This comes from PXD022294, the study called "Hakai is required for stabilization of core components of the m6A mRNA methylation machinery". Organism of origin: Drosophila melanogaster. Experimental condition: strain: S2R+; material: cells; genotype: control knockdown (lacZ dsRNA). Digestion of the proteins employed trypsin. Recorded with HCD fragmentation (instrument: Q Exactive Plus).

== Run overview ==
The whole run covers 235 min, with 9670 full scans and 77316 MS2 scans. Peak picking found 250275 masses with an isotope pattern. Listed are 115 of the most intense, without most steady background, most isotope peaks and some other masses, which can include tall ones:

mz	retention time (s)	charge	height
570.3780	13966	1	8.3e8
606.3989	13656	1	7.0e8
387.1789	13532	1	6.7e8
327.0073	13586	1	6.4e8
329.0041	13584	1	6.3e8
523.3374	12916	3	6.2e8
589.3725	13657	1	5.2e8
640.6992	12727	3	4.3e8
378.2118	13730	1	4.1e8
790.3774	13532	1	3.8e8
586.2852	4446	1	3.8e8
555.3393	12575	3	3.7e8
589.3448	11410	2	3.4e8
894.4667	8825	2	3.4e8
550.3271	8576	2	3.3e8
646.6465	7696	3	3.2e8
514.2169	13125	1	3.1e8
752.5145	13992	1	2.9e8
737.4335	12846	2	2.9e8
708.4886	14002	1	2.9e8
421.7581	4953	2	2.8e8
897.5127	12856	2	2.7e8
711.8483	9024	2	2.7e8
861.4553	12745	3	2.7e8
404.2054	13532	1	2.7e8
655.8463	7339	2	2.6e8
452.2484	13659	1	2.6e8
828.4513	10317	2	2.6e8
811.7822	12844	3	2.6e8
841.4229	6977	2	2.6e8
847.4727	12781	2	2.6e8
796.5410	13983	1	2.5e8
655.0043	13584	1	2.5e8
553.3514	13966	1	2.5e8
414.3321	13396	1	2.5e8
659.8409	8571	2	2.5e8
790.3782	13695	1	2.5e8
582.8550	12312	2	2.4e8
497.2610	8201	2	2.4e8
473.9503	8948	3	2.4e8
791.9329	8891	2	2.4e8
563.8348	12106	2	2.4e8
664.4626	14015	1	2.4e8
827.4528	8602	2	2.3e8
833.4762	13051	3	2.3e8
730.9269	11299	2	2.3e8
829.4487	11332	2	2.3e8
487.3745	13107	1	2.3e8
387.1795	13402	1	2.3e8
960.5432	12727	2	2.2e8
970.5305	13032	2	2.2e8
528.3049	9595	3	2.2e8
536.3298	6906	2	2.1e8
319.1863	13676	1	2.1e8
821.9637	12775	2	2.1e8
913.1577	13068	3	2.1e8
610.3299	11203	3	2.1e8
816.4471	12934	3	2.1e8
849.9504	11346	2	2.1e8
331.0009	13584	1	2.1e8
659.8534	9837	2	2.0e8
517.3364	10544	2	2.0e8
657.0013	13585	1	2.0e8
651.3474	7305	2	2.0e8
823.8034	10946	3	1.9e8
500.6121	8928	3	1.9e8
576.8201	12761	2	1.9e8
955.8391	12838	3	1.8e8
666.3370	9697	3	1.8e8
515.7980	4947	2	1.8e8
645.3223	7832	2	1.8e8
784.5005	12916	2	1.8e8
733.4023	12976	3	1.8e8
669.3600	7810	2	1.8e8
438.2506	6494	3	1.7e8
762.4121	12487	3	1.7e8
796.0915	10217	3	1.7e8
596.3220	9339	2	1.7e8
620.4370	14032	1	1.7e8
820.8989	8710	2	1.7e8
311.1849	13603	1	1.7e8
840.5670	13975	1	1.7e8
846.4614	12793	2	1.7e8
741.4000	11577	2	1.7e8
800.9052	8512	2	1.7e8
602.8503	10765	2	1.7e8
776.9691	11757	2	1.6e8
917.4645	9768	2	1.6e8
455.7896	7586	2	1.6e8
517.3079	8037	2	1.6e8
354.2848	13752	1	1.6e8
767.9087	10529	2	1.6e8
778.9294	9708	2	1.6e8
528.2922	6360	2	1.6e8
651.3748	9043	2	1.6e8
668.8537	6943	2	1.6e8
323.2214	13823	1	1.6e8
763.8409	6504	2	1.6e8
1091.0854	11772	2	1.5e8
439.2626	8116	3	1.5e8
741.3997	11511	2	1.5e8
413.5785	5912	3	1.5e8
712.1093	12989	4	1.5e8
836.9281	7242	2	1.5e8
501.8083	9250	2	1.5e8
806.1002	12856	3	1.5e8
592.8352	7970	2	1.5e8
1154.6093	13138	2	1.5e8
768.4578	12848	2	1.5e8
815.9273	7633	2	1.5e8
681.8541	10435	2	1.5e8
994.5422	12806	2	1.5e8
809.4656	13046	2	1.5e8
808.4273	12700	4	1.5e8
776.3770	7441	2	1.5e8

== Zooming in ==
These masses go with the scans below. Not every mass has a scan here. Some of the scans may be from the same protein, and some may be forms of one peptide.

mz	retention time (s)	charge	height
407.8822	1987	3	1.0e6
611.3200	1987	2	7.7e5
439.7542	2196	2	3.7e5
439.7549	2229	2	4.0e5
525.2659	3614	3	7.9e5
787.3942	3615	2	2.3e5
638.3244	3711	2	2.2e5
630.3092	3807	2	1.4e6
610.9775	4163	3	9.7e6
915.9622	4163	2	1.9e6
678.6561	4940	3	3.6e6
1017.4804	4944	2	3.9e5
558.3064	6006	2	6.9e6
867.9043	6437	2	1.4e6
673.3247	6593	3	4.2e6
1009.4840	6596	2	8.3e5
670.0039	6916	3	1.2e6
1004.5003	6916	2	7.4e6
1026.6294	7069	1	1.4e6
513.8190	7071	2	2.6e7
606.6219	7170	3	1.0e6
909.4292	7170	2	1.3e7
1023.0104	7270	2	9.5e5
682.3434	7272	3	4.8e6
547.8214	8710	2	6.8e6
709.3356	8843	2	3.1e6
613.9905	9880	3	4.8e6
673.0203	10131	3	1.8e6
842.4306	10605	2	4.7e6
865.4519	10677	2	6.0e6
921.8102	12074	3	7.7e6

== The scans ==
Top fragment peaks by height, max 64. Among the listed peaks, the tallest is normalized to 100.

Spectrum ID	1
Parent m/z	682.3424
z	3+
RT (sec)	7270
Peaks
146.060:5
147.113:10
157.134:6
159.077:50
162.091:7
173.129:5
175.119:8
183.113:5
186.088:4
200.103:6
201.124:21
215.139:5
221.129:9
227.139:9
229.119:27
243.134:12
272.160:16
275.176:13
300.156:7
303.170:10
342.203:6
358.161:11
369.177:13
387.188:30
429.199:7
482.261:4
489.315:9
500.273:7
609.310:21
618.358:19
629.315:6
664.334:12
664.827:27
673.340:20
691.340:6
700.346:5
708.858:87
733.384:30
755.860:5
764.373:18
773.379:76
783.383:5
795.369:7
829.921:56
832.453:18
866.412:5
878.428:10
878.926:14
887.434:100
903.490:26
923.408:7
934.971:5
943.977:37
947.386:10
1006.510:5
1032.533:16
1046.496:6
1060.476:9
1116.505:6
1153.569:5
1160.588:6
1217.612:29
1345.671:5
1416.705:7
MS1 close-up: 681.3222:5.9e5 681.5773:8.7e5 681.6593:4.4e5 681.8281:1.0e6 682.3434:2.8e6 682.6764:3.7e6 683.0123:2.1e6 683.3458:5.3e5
Rank 1: SALDLEAQGQEAVDESRVK (prob. 99%)
Protein: Protein lava lamp (lva, Q8MSS1)
Fragment assignments:
147.11,y1
159.08,b2
186.09,internal QG
200.10,internal AQ
201.12,internal LD-CO
215.14,internal LE-CO
229.12,internal LD
243.13,internal LE
272.16,b3
300.16,internal ALD
342.20,internal LDL
358.16,internal DLE
369.18,b4-H2O
387.19,b4
429.20,internal DLEA
482.26,b5-H2O
489.32,y4
500.27,b5
609.31,y11²⁺
618.36,y5
629.32,b6
664.33,y12-H2O²⁺
664.83,y12-NH3²⁺
673.34,y12²⁺
700.35,b7
708.86,y13²⁺
733.38,y6
764.37,y14-H2O²⁺
773.38,y14²⁺
829.92,y15²⁺
832.45,y7
878.43,y16-H2O²⁺
878.93,y16-NH3²⁺
887.43,y16²⁺
903.49,y8
934.97,y17-H2O²⁺
943.98,y17²⁺
1032.53,y9
1160.59,y10
1217.61,y11
1345.67,y12
1416.71,y13

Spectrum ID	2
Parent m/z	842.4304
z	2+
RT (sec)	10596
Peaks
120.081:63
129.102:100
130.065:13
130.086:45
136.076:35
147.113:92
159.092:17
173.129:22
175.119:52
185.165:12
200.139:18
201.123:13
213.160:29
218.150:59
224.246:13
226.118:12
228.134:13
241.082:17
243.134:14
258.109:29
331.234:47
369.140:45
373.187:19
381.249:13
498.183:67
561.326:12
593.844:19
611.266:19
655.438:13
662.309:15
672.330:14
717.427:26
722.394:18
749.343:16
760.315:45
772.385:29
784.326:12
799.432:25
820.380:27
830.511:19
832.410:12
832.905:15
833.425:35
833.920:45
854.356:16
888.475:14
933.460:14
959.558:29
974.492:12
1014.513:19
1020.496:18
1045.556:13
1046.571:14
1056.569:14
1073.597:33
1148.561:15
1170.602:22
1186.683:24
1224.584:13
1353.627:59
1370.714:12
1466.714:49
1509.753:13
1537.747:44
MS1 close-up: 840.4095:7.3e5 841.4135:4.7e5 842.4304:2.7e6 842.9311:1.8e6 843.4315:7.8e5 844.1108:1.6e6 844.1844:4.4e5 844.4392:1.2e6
Rank 1: [Gln->pyro-Glu]-QEQELNELRTELAK (prob. 99%)
Protein: Protein lava lamp (lva, Q8MSS1)
Fragment assignments:
129.10,y1-H2O
130.09,y1-NH3
147.11,y1
200.14,y2-H2O
201.12,y2-NH3
218.15,y2
228.13,internal LN
241.08,b2
243.13,internal EL
258.11,internal EQ
331.23,y3
369.14,b3
498.18,b4
561.33,y5
593.84,y10²⁺
611.27,b5
717.43,y6
722.39,y12²⁺
830.51,y7
833.43,parent-H2O²⁺
833.92,parent-NH3²⁺
854.36,b7
959.56,y8
1056.57,y9-NH3
1073.60,y9
1186.68,y10
1224.58,b10
1353.63,b11
1466.71,b12
1509.75,a13
1537.75,b13

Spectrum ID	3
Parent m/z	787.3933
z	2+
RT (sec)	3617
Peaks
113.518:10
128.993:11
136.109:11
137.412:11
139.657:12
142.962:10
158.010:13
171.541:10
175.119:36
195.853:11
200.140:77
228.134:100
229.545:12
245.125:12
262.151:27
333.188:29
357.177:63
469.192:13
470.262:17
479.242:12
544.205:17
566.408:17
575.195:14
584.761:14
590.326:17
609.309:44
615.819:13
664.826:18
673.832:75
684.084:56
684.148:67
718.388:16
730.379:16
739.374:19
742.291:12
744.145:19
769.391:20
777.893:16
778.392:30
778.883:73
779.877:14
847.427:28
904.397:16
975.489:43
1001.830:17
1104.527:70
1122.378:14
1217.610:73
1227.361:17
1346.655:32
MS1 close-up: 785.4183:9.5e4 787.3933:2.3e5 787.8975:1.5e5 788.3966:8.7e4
Rank 1: NLELEQEQEKASR (prob. 99%)
Protein: Protein lava lamp (lva, Q8MSS1)
Fragment assignments:
175.12,y1
200.14,a2
228.13,b2
245.13,y2-NH3
262.15,y2
333.19,y3
357.18,b3
470.26,b4
479.24,y8-H2O²⁺
590.33,y5
609.31,y10²⁺
664.83,y11-H2O²⁺
673.83,y11²⁺
718.39,y6
730.38,y12²⁺
778.39,parent-H2O²⁺
778.88,parent-NH3²⁺
847.43,y7
975.49,y8
1104.53,y9
1217.61,y10
1346.66,y11

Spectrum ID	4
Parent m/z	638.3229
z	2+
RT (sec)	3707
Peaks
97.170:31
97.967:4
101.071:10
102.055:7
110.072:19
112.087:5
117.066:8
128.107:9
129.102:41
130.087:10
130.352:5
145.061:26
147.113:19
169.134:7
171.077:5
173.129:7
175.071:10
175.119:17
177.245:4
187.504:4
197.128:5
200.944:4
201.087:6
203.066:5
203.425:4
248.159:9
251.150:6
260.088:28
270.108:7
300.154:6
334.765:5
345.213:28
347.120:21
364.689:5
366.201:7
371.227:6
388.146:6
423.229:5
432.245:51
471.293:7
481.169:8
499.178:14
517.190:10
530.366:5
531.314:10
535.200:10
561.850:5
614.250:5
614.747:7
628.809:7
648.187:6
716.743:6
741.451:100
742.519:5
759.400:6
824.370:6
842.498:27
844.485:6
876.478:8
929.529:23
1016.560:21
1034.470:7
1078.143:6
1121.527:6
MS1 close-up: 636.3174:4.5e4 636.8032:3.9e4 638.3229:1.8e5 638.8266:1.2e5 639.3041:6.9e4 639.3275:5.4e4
Rank 1: SGDSSTPLVSPTK (prob. 99%)
Protein: Protein lava lamp (lva, Q8MSS1)
Fragment assignments:
117.07,a2
129.10,y1-H2O
130.09,y1-NH3
145.06,b2
147.11,y1
175.07,internal SS
203.07,internal DS
248.16,y2
260.09,b3
345.21,y3
347.12,b4
371.23,y7²⁺
432.25,y4
517.19,b6-H2O
531.31,y5
535.20,b6
741.45,y7
842.50,y8
929.53,y9
1016.56,y10

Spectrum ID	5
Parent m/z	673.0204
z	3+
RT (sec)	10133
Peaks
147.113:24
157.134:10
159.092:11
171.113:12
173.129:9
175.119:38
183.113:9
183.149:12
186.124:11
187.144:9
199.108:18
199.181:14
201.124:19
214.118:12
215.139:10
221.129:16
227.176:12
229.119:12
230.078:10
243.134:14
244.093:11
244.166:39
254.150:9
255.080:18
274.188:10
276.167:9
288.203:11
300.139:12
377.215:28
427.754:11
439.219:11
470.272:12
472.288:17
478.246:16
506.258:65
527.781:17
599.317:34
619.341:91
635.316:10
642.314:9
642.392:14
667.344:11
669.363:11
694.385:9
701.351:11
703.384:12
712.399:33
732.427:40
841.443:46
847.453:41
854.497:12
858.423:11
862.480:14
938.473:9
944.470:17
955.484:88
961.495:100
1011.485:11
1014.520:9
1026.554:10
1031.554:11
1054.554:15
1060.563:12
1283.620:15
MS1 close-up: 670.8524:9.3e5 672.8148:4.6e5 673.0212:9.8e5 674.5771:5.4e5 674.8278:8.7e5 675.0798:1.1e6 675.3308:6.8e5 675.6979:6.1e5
Rank 1: ERLAELENVNDLLETTR as its M+2 isotope (prob. 99%)
Protein: Protein lava lamp (lva, Q8MSS1)
Fragment assignments:
175.12,y1
186.12,internal NV-CO
199.18,internal LL-CO
201.12,internal DL-CO
214.12,internal NV
215.14,internal EL-CO
227.18,internal LL
229.12,internal DL
230.08,internal ND
243.13,internal EL
244.09,internal EN
276.17,y2
377.22,y3
470.27,b4
478.25,b8²⁺
506.26,y4
527.78,b9²⁺
599.32,b5
619.34,y5
642.31,b11²⁺
694.39,b6-H2O
712.40,b6
732.43,y6
841.44,b7
847.45,y7
944.47,y8-NH3
955.48,b8
961.50,y8
1026.55,a9
1054.55,b9
1060.56,y9
1283.62,b11

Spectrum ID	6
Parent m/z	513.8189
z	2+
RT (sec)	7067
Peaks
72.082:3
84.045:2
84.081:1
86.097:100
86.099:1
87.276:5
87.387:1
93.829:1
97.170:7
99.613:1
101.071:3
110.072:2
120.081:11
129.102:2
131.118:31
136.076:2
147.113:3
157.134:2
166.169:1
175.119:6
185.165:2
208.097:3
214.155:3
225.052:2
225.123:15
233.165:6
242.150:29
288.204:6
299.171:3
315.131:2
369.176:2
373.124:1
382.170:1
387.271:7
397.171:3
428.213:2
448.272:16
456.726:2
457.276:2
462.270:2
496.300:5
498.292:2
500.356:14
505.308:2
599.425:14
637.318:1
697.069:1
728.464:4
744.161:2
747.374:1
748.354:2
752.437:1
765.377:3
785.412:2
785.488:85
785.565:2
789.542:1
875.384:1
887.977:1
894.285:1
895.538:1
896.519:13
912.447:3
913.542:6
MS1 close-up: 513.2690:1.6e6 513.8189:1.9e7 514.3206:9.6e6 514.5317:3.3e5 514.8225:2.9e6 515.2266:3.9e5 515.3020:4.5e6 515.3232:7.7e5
Rank 1: LQGEVLVLR (prob. 99%)
Protein: Protein lava lamp (lva, Q8MSS1)
Fragment assignments:
72.08,imm. V
84.05,imm. E-H2O
86.10,imm. L/I
101.07,imm. Q
175.12,y1
214.16,a2
225.12,b2-NH3
242.15,b2
288.20,y2
299.17,b3
315.13,internal QGE
387.27,y3
428.21,b4
448.27,y8-H2O²⁺
457.28,y8²⁺
500.36,y4
505.31,parent-NH3²⁺
599.43,y5
728.46,y6
785.49,y7
895.54,y8-H2O
896.52,y8-NH3
913.54,y8

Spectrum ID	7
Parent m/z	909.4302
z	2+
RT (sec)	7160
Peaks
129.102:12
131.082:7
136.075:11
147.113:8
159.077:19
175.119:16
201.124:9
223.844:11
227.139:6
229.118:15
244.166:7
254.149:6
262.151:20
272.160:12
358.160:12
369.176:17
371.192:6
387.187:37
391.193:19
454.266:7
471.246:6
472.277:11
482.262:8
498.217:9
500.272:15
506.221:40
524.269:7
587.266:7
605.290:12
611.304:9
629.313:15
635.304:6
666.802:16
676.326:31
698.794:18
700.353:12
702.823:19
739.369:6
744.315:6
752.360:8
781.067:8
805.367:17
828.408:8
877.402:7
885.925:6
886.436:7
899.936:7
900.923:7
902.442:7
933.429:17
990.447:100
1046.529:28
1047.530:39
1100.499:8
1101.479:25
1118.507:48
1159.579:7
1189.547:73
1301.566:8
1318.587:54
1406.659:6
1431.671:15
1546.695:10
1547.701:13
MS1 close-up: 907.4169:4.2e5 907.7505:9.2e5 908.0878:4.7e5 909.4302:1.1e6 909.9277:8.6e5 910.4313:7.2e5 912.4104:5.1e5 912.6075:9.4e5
Compared with scan 1, the neutral mass is about 227.16 Da lighter. Recurring here: scan 1's b2, b3, b4, b5, b6 and b7. Moved by the same mass: that scan's y4 to 262.15 (y2 here), y5 to 391.19 (y3 here), y6 to 506.22 (y4 here), y7 to 605.29 (y5 here), y8 to 676.33 (y6 here).
Rank 1: SALDLEAQGQEAVDESR (prob. 99%)
Protein: Protein lava lamp (lva, Q8MSS1)
Fragment assignments:
131.08,a2
159.08,b2
175.12,y1
201.12,internal LD-CO
229.12,internal LD
244.17,a3
254.15,b3-H2O
262.15,y2
272.16,b3
358.16,internal DLE
369.18,b4-H2O
387.19,b4
391.19,y3
471.25,internal LDLE
472.28,a5
482.26,b5-H2O
500.27,b5
506.22,y4
605.29,y5
611.30,b6-H2O
629.31,b6
676.33,y6
700.35,b7
805.37,y7
828.41,b8
900.92,parent-NH3²⁺
933.43,y8
990.45,y9
1100.50,y10-H2O
1101.48,y10-NH3
1118.51,y10
1189.55,y11
1301.57,y12-NH3
1318.59,y12
1431.67,y13
1546.70,y14
1547.70,y14 isotope

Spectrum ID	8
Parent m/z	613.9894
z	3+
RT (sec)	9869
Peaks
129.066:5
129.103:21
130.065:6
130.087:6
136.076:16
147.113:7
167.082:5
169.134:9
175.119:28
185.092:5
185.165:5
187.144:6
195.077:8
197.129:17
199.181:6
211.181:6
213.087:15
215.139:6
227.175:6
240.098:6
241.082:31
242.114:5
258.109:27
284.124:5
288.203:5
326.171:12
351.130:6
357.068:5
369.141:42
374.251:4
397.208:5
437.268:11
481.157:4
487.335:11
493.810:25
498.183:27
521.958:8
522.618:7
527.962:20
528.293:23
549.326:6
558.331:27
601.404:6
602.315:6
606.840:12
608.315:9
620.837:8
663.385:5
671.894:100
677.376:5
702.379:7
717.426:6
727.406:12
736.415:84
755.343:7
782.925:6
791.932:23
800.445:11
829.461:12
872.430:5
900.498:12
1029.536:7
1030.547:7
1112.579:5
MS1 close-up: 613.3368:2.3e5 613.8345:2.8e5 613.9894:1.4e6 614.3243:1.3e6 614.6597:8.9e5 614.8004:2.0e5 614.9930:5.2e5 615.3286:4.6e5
Compared with scan 2, this peptide measures about 156.10 Da heavier. The peaks in common include scan 2's b2, b3 and b4. Shifted by that mass, divided by the ion's charge: that scan's y2 to 374.25 (y3 here), y3 to 487.34 (y4 here), y5 to 717.43 (y6 here), y10²⁺ to 671.89 (y11²⁺ here), y12²⁺ to 800.45 (y13²⁺ here).
Rank 1: [Gln->pyro-Glu]-QEQELNELRTELAKR (prob. 99%)
Protein: Protein lava lamp (lva, Q8MSS1)
Fragment assignments:
175.12,y1
213.09,a2
240.10,internal EQ-H2O
241.08,b2
258.11,internal EQ
351.13,b3-H2O
369.14,b3
374.25,y3
437.27,y7²⁺
481.16,b4-NH3
487.34,y4
493.81,y8²⁺
498.18,b4
549.33,y9-H2O²⁺
558.33,y9²⁺
606.84,y10-NH3²⁺
608.32,parent-NH3³⁺
663.39,y11-NH3²⁺
671.89,y11²⁺
717.43,y6
727.41,y12-H2O²⁺
736.42,y12²⁺
791.93,y13-NH3²⁺
800.45,y13²⁺

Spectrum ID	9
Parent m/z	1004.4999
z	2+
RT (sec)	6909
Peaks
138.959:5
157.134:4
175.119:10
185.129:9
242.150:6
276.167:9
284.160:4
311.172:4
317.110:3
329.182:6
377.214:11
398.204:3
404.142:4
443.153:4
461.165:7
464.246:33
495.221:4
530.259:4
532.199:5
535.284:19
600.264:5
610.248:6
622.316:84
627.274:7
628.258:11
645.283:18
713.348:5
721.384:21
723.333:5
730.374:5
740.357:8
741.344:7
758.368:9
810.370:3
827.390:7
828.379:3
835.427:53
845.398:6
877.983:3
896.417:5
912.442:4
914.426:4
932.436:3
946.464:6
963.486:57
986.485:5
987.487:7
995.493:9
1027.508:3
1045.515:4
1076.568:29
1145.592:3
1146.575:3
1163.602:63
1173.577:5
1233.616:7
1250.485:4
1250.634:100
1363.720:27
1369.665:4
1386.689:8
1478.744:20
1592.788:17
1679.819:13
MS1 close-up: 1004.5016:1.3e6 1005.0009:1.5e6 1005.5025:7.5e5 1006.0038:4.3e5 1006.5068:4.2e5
Rank 1: LAGSSNDLSSLQNVSASTTR (prob. 99%)
Protein: Protein lava lamp (lva, Q8MSS1)
Fragment assignments:
157.13,a2
175.12,y1
185.13,b2
242.15,b3
276.17,y2
311.17,b4-H2O
317.11,internal SND
329.18,b4
377.21,y3
398.20,b5-H2O
404.14,internal SSND
464.25,y4
530.26,b6
535.28,y5
622.32,y6
627.27,b7-H2O
628.26,b7-NH3
645.28,b7
721.38,y7
730.37,a8
740.36,b8-H2O
741.34,b8-NH3
758.37,b8
827.39,b9-H2O
828.38,b9-NH3
835.43,y8
845.40,b9
912.44,y18²⁺
914.43,b10-H2O
932.44,b10
946.46,y9-NH3
963.49,y9
995.49,parent-H2O²⁺
1027.51,b11-H2O
1045.52,b11
1076.57,y10
1145.59,y11-H2O
1146.58,y11-NH3
1163.60,y11
1173.58,b12
1233.62,y12-NH3
1250.63,y12
1363.72,y13
1369.67,b14-NH3
1386.69,b14
1478.74,y14
1592.79,y15
1679.82,y16

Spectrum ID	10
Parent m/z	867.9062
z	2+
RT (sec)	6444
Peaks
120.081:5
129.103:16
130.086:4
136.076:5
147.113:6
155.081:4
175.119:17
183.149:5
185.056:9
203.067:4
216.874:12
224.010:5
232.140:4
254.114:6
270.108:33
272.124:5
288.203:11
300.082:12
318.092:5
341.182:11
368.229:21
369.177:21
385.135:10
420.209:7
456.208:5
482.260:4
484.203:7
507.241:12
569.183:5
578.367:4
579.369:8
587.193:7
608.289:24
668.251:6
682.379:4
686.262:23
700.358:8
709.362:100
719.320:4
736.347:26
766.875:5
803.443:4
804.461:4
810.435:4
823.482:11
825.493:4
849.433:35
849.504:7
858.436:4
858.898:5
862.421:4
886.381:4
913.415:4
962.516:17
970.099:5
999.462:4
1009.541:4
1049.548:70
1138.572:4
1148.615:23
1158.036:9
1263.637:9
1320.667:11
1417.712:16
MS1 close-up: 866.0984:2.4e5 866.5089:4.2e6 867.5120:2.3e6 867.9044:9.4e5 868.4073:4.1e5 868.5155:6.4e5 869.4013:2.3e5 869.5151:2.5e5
Rank 1: DSDPGDVSLLQTSGSEK (prob. 99%)
Protein: Protein lava lamp (lva, Q8MSS1)
Fragment assignments:
129.10,y1-H2O
130.09,y1-NH3
147.11,y1
155.08,internal PG
185.06,b2-H2O
203.07,b2
270.11,internal DPG
272.12,internal GDV
300.08,b3-H2O
318.09,b3
369.18,internal PGDV
385.14,internal DPGD
420.21,y4
456.21,internal PGDVS
507.24,y5
569.18,b6-H2O
587.19,b6
608.29,y6
668.25,b7-H2O
686.26,b7
700.36,y14-H2O²⁺
709.36,y14²⁺
719.32,y7-NH3
736.35,y7
766.88,y15²⁺
849.43,y8
858.90,parent-H2O²⁺
886.38,b9
962.52,y9
999.46,b10
1049.55,y10
1148.62,y11
1263.64,y12
1320.67,y13
1417.71,y14

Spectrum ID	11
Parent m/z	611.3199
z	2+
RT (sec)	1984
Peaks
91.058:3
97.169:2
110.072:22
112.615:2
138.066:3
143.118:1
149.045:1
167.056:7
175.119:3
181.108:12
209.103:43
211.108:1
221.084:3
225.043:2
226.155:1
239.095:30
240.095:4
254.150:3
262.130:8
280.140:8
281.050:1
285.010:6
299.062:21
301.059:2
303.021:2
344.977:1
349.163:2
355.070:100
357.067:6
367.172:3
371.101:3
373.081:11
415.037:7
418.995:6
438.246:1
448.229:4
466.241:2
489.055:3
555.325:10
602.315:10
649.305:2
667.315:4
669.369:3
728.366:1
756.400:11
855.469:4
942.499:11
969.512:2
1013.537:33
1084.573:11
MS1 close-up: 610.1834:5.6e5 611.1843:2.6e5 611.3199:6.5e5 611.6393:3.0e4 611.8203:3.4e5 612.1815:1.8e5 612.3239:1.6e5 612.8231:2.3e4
Rank 1: HAASVSNPPVSR (prob. 99%)
Protein: Protein lava lamp (lva, Q8MSS1)
Fragment assignments:
110.07,imm. H
175.12,y1
181.11,a2
209.10,b2
262.13,b3-H2O
280.14,b3
349.16,b4-H2O
367.17,b4
438.25,a5
448.23,b5-H2O
466.24,b5
555.33,y5
602.32,parent-H2O²⁺
649.31,b7-H2O
667.32,b7
669.37,y6
756.40,y7
855.47,y8
942.50,y9
1013.54,y10
1084.57,y11

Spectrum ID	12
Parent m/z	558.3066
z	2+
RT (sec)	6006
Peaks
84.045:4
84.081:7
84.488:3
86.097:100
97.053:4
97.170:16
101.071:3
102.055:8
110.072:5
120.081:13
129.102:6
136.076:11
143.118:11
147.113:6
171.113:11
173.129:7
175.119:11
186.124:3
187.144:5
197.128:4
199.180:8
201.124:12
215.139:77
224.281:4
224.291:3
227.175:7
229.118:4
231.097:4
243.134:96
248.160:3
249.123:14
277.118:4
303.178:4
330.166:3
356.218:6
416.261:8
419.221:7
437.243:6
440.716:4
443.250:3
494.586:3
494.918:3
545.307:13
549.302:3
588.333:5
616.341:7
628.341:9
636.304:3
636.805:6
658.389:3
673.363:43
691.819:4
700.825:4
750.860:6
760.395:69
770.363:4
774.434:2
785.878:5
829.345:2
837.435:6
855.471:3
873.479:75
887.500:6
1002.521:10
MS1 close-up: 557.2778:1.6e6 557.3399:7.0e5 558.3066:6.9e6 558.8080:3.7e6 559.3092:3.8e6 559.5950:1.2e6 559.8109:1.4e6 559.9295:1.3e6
Rank 1: LELSGAELQR (prob. 99%)
Protein: Protein lava lamp (lva, Q8MSS1)
Fragment assignments:
84.05,imm. E-H2O
86.10,imm. L/I
101.07,imm. Q
102.06,imm. E
173.13,internal LS-CO
175.12,y1
201.12,internal LS
215.14,a2
243.13,b2
303.18,y2
330.17,internal ELS
356.22,b3
416.26,y3
437.24,y8²⁺
443.25,b4
545.31,y4
549.30,parent-H2O²⁺
616.34,y5
673.36,y6
760.40,y7
855.47,y8-H2O
873.48,y8
1002.52,y9

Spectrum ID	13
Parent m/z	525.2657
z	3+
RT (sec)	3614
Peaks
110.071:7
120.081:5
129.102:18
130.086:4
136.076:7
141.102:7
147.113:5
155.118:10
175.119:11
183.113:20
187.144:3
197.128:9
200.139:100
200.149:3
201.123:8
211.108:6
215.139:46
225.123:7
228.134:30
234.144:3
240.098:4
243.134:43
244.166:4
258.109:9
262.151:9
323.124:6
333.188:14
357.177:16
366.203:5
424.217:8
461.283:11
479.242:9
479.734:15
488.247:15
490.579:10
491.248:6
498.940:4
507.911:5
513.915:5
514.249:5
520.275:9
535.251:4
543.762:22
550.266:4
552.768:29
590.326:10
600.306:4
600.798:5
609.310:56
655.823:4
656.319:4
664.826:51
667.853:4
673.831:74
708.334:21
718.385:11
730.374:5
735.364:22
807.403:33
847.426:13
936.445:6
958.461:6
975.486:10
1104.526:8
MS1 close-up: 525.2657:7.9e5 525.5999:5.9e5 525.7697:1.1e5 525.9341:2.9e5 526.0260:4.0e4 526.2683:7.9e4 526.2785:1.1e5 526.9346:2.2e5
Same neutral mass as scan 3, in a different charge state and at about the same time. Shared peaks include that scan's y5, y6, y7, y8, y9, y10²⁺, y11²⁺ and y12²⁺.
Rank 1: NLELEQEQEKASR (prob. 99%)
Protein: Protein lava lamp (lva, Q8MSS1)
Fragment assignments:
175.12,y1
200.14,a2
211.11,b2-NH3
215.14,internal LE-CO
225.12,internal LE-H2O
228.13,b2
240.10,internal EQ-H2O
243.13,internal LE
258.11,internal EQ
262.15,y2
333.19,y3
357.18,b3
424.22,y7²⁺
461.28,y4
479.24,y8-H2O²⁺
479.73,y8-NH3²⁺
488.25,y8²⁺
543.76,y9-H2O²⁺
552.77,y9²⁺
590.33,y5
600.31,y10-H2O²⁺
600.80,y10-NH3²⁺
609.31,y10²⁺
664.83,y11-H2O²⁺
673.83,y11²⁺
718.39,y6
730.37,y12²⁺
847.43,y7
958.46,y8-NH3
975.49,y8
1104.53,y9

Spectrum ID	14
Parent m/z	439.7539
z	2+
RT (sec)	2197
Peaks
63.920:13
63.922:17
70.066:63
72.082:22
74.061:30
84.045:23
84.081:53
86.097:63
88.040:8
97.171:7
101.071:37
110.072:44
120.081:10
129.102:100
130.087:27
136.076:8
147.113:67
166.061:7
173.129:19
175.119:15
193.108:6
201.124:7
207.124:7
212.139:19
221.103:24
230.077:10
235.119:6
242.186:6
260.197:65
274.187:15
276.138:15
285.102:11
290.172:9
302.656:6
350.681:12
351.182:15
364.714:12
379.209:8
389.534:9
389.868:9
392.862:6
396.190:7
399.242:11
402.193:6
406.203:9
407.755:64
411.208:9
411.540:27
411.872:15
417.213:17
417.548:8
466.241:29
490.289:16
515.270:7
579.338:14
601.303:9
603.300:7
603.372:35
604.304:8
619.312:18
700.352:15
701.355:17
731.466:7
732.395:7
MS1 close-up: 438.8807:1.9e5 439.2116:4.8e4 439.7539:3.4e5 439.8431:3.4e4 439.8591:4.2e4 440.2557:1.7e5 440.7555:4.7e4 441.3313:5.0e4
Rank 1: M[Oxidation]KLTELK (prob. 99%)
Protein: Protein lava lamp (lva, Q8MSS1)
Fragment assignments:
74.06,imm. T
84.05,imm. E-H2O
84.08,imm. K-NH3
86.10,imm. L/I
129.10,y1-H2O
130.09,y1-NH3
147.11,y1
212.14,b2-CH4SO
242.19,y2-H2O
260.20,y2
276.14,b2
407.76,parent-CH4SO²⁺
490.29,y4
601.30,b5-H2O
603.37,y5
619.31,b5
731.47,y6
732.40,b6

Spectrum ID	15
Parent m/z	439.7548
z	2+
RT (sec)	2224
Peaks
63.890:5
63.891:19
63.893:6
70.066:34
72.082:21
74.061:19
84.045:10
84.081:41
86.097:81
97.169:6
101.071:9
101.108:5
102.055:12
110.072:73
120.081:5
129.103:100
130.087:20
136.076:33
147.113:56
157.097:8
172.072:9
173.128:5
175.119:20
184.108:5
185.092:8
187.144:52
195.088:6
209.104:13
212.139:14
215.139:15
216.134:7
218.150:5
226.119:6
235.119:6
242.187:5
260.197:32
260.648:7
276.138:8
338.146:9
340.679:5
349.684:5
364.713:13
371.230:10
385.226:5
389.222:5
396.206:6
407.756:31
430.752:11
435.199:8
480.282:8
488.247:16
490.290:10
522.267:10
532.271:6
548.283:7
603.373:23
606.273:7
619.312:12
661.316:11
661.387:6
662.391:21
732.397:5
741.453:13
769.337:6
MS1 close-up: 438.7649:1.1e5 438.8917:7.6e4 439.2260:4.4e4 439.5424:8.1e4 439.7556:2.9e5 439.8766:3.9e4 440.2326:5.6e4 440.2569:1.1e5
The same precursor as scan 14 and at about the same time. Shared peaks include that scan's b2, b5, b6, y1, y2, y4 and y5.
Rank 1: M[Oxidation]KLTELK (prob. 95%)
Protein: Protein lava lamp (lva, Q8MSS1)
Fragment assignments:
74.06,imm. T
84.05,imm. E-H2O
84.08,imm. K-NH3
86.10,imm. L/I
101.11,imm. K
102.06,imm. E
129.10,y1-H2O
130.09,y1-NH3
147.11,y1
212.14,b2-CH4SO
242.19,y2-H2O
260.20,y2
276.14,b2
371.23,y3-H2O
389.22,b3
407.76,parent-CH4SO²⁺
430.75,parent-H2O²⁺
490.29,y4
603.37,y5
619.31,b5
732.40,b6

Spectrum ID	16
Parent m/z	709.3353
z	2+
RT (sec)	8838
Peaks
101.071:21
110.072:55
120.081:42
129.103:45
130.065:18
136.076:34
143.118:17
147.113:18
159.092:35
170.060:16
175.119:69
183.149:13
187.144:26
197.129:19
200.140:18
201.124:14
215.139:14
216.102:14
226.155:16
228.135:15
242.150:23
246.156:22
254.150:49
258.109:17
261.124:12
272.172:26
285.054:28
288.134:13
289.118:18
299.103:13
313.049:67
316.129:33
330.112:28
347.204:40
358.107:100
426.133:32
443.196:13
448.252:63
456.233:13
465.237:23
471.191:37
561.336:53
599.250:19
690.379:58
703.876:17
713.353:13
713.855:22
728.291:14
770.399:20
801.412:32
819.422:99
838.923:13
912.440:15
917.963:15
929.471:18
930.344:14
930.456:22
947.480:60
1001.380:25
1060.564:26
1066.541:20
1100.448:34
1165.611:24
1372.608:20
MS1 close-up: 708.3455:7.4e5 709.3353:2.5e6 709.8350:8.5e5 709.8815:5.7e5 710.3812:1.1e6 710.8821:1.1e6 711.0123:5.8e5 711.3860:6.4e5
Rank 1: C[Nethylmaleimide]ELQEELTTAR (prob. 99%)
Protein: Protein lava lamp (lva, Q8MSS1)
Fragment assignments:
101.07,imm. Q
175.12,y1
187.14,internal LT-CO
197.13,internal LT-H2O
215.14,internal LT
242.15,internal LQ
246.16,y2
258.11,internal QE
330.11,a2
347.20,y3
358.11,b2
443.20,a3
448.25,y4
465.24,y8-H2O²⁺
471.19,b3
561.34,y5
599.25,b4
690.38,y6
728.29,b5
801.41,y7-H2O
819.42,y7
929.47,y8-H2O
930.46,y8-NH3
947.48,y8
1060.56,y9

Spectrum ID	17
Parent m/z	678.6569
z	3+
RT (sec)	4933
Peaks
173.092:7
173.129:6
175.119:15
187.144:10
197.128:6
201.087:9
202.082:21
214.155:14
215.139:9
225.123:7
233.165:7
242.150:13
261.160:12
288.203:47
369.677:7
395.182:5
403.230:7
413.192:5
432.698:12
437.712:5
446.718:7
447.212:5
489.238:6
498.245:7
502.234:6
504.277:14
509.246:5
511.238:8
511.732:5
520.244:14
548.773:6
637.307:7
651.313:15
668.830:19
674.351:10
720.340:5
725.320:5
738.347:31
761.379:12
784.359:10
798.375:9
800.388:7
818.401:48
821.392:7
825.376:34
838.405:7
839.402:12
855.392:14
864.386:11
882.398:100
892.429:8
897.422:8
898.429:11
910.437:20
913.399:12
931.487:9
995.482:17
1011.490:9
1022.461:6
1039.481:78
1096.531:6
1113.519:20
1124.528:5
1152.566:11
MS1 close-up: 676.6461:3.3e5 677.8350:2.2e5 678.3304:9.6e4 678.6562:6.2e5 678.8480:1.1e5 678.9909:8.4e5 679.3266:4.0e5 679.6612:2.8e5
Rank 1: SNIGHQTTAELGSSM[Oxidation]TDLR (prob. 99%)
Protein: Protein lava lamp (lva, Q8MSS1)
Fragment assignments:
173.09,internal TA
175.12,y1
201.09,internal AE
202.08,b2
288.20,y2
369.68,b7²⁺
403.23,y3
413.19,y7²⁺
432.70,y8-H2O²⁺
446.72,b9-H2O²⁺
447.21,b9-NH3²⁺
489.24,y9-H2O²⁺
498.25,y9²⁺
504.28,y4
509.25,b5
511.24,b10-H2O²⁺
511.73,b10-NH3²⁺
520.24,b10²⁺
637.31,b6
651.31,y5
674.35,y6-CH4SO
720.34,b7-H2O
738.35,b7
761.38,y7-CH4SO
818.40,y8-CH4SO
821.39,b8-H2O
825.38,y7
839.40,b8
864.39,y8-H2O
882.40,y8
892.43,b9-H2O
910.44,b9
931.49,y9-CH4SO
995.48,y9
1011.49,a10
1022.46,b10-NH3
1039.48,b10
1124.53,y10
1152.57,b11

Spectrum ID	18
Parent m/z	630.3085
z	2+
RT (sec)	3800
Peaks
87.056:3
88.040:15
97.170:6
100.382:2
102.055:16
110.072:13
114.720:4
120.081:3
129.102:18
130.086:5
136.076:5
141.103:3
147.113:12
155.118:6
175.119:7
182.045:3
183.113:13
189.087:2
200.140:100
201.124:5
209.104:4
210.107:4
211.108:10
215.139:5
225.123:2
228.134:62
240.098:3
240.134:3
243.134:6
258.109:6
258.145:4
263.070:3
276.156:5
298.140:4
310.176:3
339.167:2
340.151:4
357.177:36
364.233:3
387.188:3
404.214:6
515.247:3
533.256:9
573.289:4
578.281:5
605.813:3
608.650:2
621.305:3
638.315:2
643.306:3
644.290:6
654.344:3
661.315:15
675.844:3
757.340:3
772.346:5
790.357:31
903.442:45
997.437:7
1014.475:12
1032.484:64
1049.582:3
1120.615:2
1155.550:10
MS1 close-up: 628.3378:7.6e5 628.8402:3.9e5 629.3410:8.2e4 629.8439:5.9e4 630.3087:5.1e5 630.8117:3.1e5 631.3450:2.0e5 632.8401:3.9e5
Against scan 3, the neutral mass is about 314.17 Da lighter. Recurring here: that scan's b2 and b3. Shifted by that mass: that scan's y5 to 276.16 (y2 here), y6 to 404.21 (y3 here), y7 to 533.26 (y4 here), y8 to 661.32 (y5 here), y9 to 790.36 (y6 here).
Rank 1: NLELEQEQEK (prob. 99%)
Protein: Protein lava lamp (lva, Q8MSS1)
Fragment assignments:
87.06,a1
102.06,imm. E
129.10,y1-H2O
130.09,y1-NH3
147.11,y1
200.14,a2
211.11,b2-NH3
215.14,internal LE-CO
225.12,internal LE-H2O
228.13,b2
240.10,internal EQ-H2O
243.13,internal LE
258.11,internal EQ
258.15,y2-H2O
276.16,y2
339.17,b3-H2O
340.15,b3-NH3
357.18,b3
387.19,y3-NH3
404.21,y3
515.25,y4-H2O
533.26,y4
573.29,y9²⁺
621.31,parent-H2O²⁺
643.31,y5-H2O
644.29,y5-NH3
661.32,y5
772.35,y6-H2O
790.36,y6
903.44,y7
1014.48,y8-H2O
1032.48,y8

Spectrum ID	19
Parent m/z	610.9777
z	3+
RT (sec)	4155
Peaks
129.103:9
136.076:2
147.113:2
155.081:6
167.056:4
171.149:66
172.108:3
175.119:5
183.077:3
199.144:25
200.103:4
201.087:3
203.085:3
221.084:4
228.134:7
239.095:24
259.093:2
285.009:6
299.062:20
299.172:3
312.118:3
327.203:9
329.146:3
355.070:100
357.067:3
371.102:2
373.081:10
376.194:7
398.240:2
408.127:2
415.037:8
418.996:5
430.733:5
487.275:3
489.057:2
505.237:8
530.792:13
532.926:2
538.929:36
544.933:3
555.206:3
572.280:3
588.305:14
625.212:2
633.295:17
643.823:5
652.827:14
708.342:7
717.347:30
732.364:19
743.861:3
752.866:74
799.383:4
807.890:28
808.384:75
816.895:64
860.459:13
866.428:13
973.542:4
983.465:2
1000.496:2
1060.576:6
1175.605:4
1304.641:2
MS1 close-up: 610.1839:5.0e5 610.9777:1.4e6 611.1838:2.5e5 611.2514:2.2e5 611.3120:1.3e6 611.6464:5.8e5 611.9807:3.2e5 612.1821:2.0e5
Rank 1: VVQAEEDSLKVQENSR (prob. 99%)
Protein: Protein lava lamp (lva, Q8MSS1)
Fragment assignments:
171.15,a2
172.11,internal QA-CO
175.12,y1
183.08,internal AE-H2O
199.14,b2
200.10,internal QA
201.09,internal AE
228.13,internal VQ
259.09,internal EE
299.17,internal VQA
327.20,b3
329.15,internal QAE
376.19,y3
398.24,b4
430.73,y7²⁺
487.28,y8²⁺
505.24,y4
530.79,y9²⁺
544.93,y14³⁺
588.31,y10²⁺
633.30,y5
643.82,y11-H2O²⁺
652.83,y11²⁺
708.34,y12-H2O²⁺
717.35,y12²⁺
732.36,y6
743.86,y13-H2O²⁺
752.87,y13²⁺
807.89,y14-H2O²⁺
808.38,y14-NH3²⁺
816.90,y14²⁺
860.46,y7
866.43,y15²⁺
973.54,y8
1060.58,y9
1175.61,y10
1304.64,y11

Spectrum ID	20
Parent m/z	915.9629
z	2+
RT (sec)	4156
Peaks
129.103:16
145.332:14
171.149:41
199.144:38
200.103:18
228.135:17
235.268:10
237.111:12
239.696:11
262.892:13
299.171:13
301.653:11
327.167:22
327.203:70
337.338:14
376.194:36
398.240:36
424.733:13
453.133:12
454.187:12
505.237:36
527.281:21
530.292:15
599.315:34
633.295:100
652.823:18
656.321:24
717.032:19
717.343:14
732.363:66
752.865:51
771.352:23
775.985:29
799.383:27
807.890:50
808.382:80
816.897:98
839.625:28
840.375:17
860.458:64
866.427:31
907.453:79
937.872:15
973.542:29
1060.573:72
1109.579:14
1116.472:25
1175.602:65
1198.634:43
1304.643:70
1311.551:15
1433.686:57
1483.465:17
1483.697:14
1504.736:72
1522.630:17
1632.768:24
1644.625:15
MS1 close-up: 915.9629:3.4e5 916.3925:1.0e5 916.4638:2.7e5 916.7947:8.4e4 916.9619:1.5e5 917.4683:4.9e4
Same neutral mass as scan 19, at another charge and at about the same time. Shared peaks include that scan's y9, y10, y11, y11²⁺, y12²⁺, y13²⁺, y14²⁺ and y15²⁺.
Rank 1: VVQAEEDSLKVQENSR (prob. 99%)
Protein: Protein lava lamp (lva, Q8MSS1)
Fragment assignments:
171.15,a2
199.14,b2
200.10,internal QA
228.14,internal VQ
299.17,internal VQA
327.20,b3
376.19,y3
398.24,b4
505.24,y4
527.28,b5
633.30,y5
652.82,y11²⁺
656.32,b6
717.34,y12²⁺
732.36,y6
752.87,y13²⁺
771.35,b7
807.89,y14-H2O²⁺
808.38,y14-NH3²⁺
816.90,y14²⁺
840.38,b8-H2O
860.46,y7
866.43,y15²⁺
907.45,parent-NH3²⁺
973.54,y8
1060.57,y9
1175.60,y10
1198.63,b11
1304.64,y11
1433.69,y12
1504.74,y13
1632.77,y14

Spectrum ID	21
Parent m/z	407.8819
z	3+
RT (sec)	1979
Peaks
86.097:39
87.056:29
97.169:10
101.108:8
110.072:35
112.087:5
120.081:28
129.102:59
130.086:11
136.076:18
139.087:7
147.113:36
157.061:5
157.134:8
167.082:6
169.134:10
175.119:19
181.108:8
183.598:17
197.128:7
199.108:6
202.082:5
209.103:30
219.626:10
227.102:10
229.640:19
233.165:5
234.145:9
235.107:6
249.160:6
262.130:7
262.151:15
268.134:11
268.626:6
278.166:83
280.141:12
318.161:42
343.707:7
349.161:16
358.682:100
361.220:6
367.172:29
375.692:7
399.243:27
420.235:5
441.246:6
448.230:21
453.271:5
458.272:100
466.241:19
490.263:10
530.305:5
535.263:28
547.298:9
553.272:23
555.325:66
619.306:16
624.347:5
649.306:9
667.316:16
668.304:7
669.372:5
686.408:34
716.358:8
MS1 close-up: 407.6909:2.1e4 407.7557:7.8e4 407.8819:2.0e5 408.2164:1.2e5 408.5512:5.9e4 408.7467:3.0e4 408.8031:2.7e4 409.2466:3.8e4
The same neutral mass as scan 11, at another charge and at about the same time. The peaks in common include that scan's b2, b3, b4, b5, b7, y1, y5 and y6.
Rank 1: HAASVSNPPVSR (prob. 99%)
Protein: Protein lava lamp (lva, Q8MSS1)
Fragment assignments:
87.06,imm. N
110.07,imm. H
112.09,imm. R-NH3
169.13,internal PV-CO
175.12,y1
181.11,a2
197.13,internal PV
202.08,internal SN
209.10,b2
229.64,y4²⁺
262.13,b3-H2O
262.15,y2
268.13,b6-H2O²⁺
278.17,y5²⁺
280.14,b3
349.16,b4-H2O
361.22,y3
367.17,b4
441.25,y4-NH3
448.23,b5-H2O
458.27,y4
466.24,b5
535.26,b6-H2O
553.27,b6
555.33,y5
649.31,b7-H2O
667.32,b7
669.37,y6

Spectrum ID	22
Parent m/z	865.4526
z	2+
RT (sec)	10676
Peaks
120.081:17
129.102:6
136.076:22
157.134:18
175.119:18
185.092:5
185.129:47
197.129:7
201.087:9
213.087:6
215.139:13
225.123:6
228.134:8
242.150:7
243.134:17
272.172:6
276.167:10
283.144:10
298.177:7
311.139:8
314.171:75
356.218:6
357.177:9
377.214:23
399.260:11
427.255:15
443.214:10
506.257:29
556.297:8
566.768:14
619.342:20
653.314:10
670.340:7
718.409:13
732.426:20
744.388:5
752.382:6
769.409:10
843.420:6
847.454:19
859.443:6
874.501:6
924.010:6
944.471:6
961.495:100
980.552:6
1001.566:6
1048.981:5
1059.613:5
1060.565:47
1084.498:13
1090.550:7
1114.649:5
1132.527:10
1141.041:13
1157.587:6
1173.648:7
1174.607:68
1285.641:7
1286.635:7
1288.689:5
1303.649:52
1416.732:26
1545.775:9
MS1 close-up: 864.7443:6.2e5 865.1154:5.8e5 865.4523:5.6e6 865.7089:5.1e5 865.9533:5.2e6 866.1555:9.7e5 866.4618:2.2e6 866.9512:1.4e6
Rank 1: LAELENVNDLLETTR (prob. 99%)
Protein: Protein lava lamp (lva, Q8MSS1)
Fragment assignments:
157.13,a2
175.12,y1
185.13,b2
201.09,internal AE
215.14,internal EL-CO
225.12,internal EL-H2O
243.13,internal EL
276.17,y2
314.17,b3
356.22,internal LLE
357.18,internal LEN
377.21,y3
399.26,a4
427.26,b4
443.21,internal AELE
506.26,y4
556.30,b5
619.34,y5
653.31,b6-NH3
670.34,b6
732.43,y6
752.38,b7-NH3
769.41,b7
847.45,y7
944.47,y8-NH3
961.50,y8
1060.57,y9
1157.59,y10-NH3
1174.61,y10
1285.64,y11-H2O
1286.64,y11-H2O isotope
1303.65,y11
1416.73,y12
1545.78,y13

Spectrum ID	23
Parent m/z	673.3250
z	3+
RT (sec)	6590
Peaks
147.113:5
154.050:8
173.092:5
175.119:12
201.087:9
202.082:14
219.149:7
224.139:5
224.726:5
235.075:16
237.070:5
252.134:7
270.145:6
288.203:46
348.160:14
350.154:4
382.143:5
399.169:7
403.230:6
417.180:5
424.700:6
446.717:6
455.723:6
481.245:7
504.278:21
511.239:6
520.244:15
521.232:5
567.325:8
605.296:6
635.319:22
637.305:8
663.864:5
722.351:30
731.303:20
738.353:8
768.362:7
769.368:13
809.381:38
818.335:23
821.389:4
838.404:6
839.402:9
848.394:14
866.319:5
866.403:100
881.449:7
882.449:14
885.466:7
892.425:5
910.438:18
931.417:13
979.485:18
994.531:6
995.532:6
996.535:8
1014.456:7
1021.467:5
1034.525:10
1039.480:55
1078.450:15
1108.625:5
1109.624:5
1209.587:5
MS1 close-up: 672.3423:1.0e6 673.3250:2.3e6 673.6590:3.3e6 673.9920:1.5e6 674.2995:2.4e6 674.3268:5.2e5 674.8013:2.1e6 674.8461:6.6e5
Relative to scan 17, this peptide measures about 16.00 Da lighter. Recurring here: that scan's b8, b9, b10, b10²⁺, y1, y2, y3 and y4. Shifted by that mass: that scan's y5 to 635.32, y7 to 809.38, y8 to 866.40, y9 to 979.49.
Rank 1: SNIGHQTTAELGSSMTDLR (prob. 99%)
Protein: Protein lava lamp (lva, Q8MSS1)
Fragment assignments:
173.09,internal TA
175.12,y1
201.09,internal AE
202.08,b2
288.20,y2
403.23,y3
424.70,y8-H2O²⁺
446.72,b9-H2O²⁺
455.72,b9²⁺
481.25,y9-H2O²⁺
504.28,y4
511.24,b10-H2O²⁺
520.24,b10²⁺
605.30,b12²⁺
635.32,y5
637.31,b6
722.35,y6
738.35,b7
809.38,y7
821.39,b8-H2O
839.40,b8
848.39,y8-H2O
866.40,y8
882.45,a9
892.43,b9-H2O
910.44,b9
979.49,y9
1021.47,b10-H2O
1039.48,b10
1209.59,b12

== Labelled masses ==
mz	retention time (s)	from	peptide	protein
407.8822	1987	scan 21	HAASVSNPPVSR	lva
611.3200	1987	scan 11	HAASVSNPPVSR	lva
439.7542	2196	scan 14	M[Oxidation]KLTELK	lva
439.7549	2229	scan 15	M[Oxidation]KLTELK	lva
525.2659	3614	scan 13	NLELEQEQEKASR	lva
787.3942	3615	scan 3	NLELEQEQEKASR	lva
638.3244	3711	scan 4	SGDSSTPLVSPTK	lva
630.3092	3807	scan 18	NLELEQEQEK	lva
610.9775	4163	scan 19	VVQAEEDSLKVQENSR	lva
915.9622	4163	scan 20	VVQAEEDSLKVQENSR	lva
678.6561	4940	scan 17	SNIGHQTTAELGSSM[Oxidation]TDLR	lva
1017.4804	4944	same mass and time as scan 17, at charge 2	SNIGHQTTAELGSSM[Oxidation]TDLR	lva
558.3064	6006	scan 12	LELSGAELQR	lva
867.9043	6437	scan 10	DSDPGDVSLLQTSGSEK	lva
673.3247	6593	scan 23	SNIGHQTTAELGSSMTDLR	lva
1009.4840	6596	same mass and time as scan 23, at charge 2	SNIGHQTTAELGSSMTDLR	lva
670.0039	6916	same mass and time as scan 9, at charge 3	LAGSSNDLSSLQNVSASTTR	lva
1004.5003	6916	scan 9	LAGSSNDLSSLQNVSASTTR	lva
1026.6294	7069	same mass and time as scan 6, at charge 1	LQGEVLVLR	lva
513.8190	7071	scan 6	LQGEVLVLR	lva
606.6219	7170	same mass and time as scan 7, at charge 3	SALDLEAQGQEAVDESR	lva
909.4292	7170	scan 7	SALDLEAQGQEAVDESR	lva
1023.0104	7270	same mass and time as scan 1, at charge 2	SALDLEAQGQEAVDESRVK	lva
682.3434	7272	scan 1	SALDLEAQGQEAVDESRVK	lva
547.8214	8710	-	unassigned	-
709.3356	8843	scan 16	C[Nethylmaleimide]ELQEELTTAR	lva
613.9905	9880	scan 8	[Gln->pyro-Glu]-QEQELNELRTELAKR	lva
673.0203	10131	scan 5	ERLAELENVNDLLETTR as its M+2 isotope	lva
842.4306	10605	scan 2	[Gln->pyro-Glu]-QEQELNELRTELAK	lva
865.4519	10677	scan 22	LAELENVNDLLETTR	lva
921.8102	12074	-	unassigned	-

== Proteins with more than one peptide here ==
- Scans 1, 2, 3, 4, 5, 6, 7, 8, 9, 10, 11, 12, 13, 14, 15, 16, 17, 18, 19, 20, 21, 22 and 23: 18 peptides of Protein lava lamp (lva, Q8MSS1). These scans cover residues 31-50, 113-142, 173-203, 206-224, 230-236, 240-254, 261-270, 284-336 and 341-353 of its 2779 residues.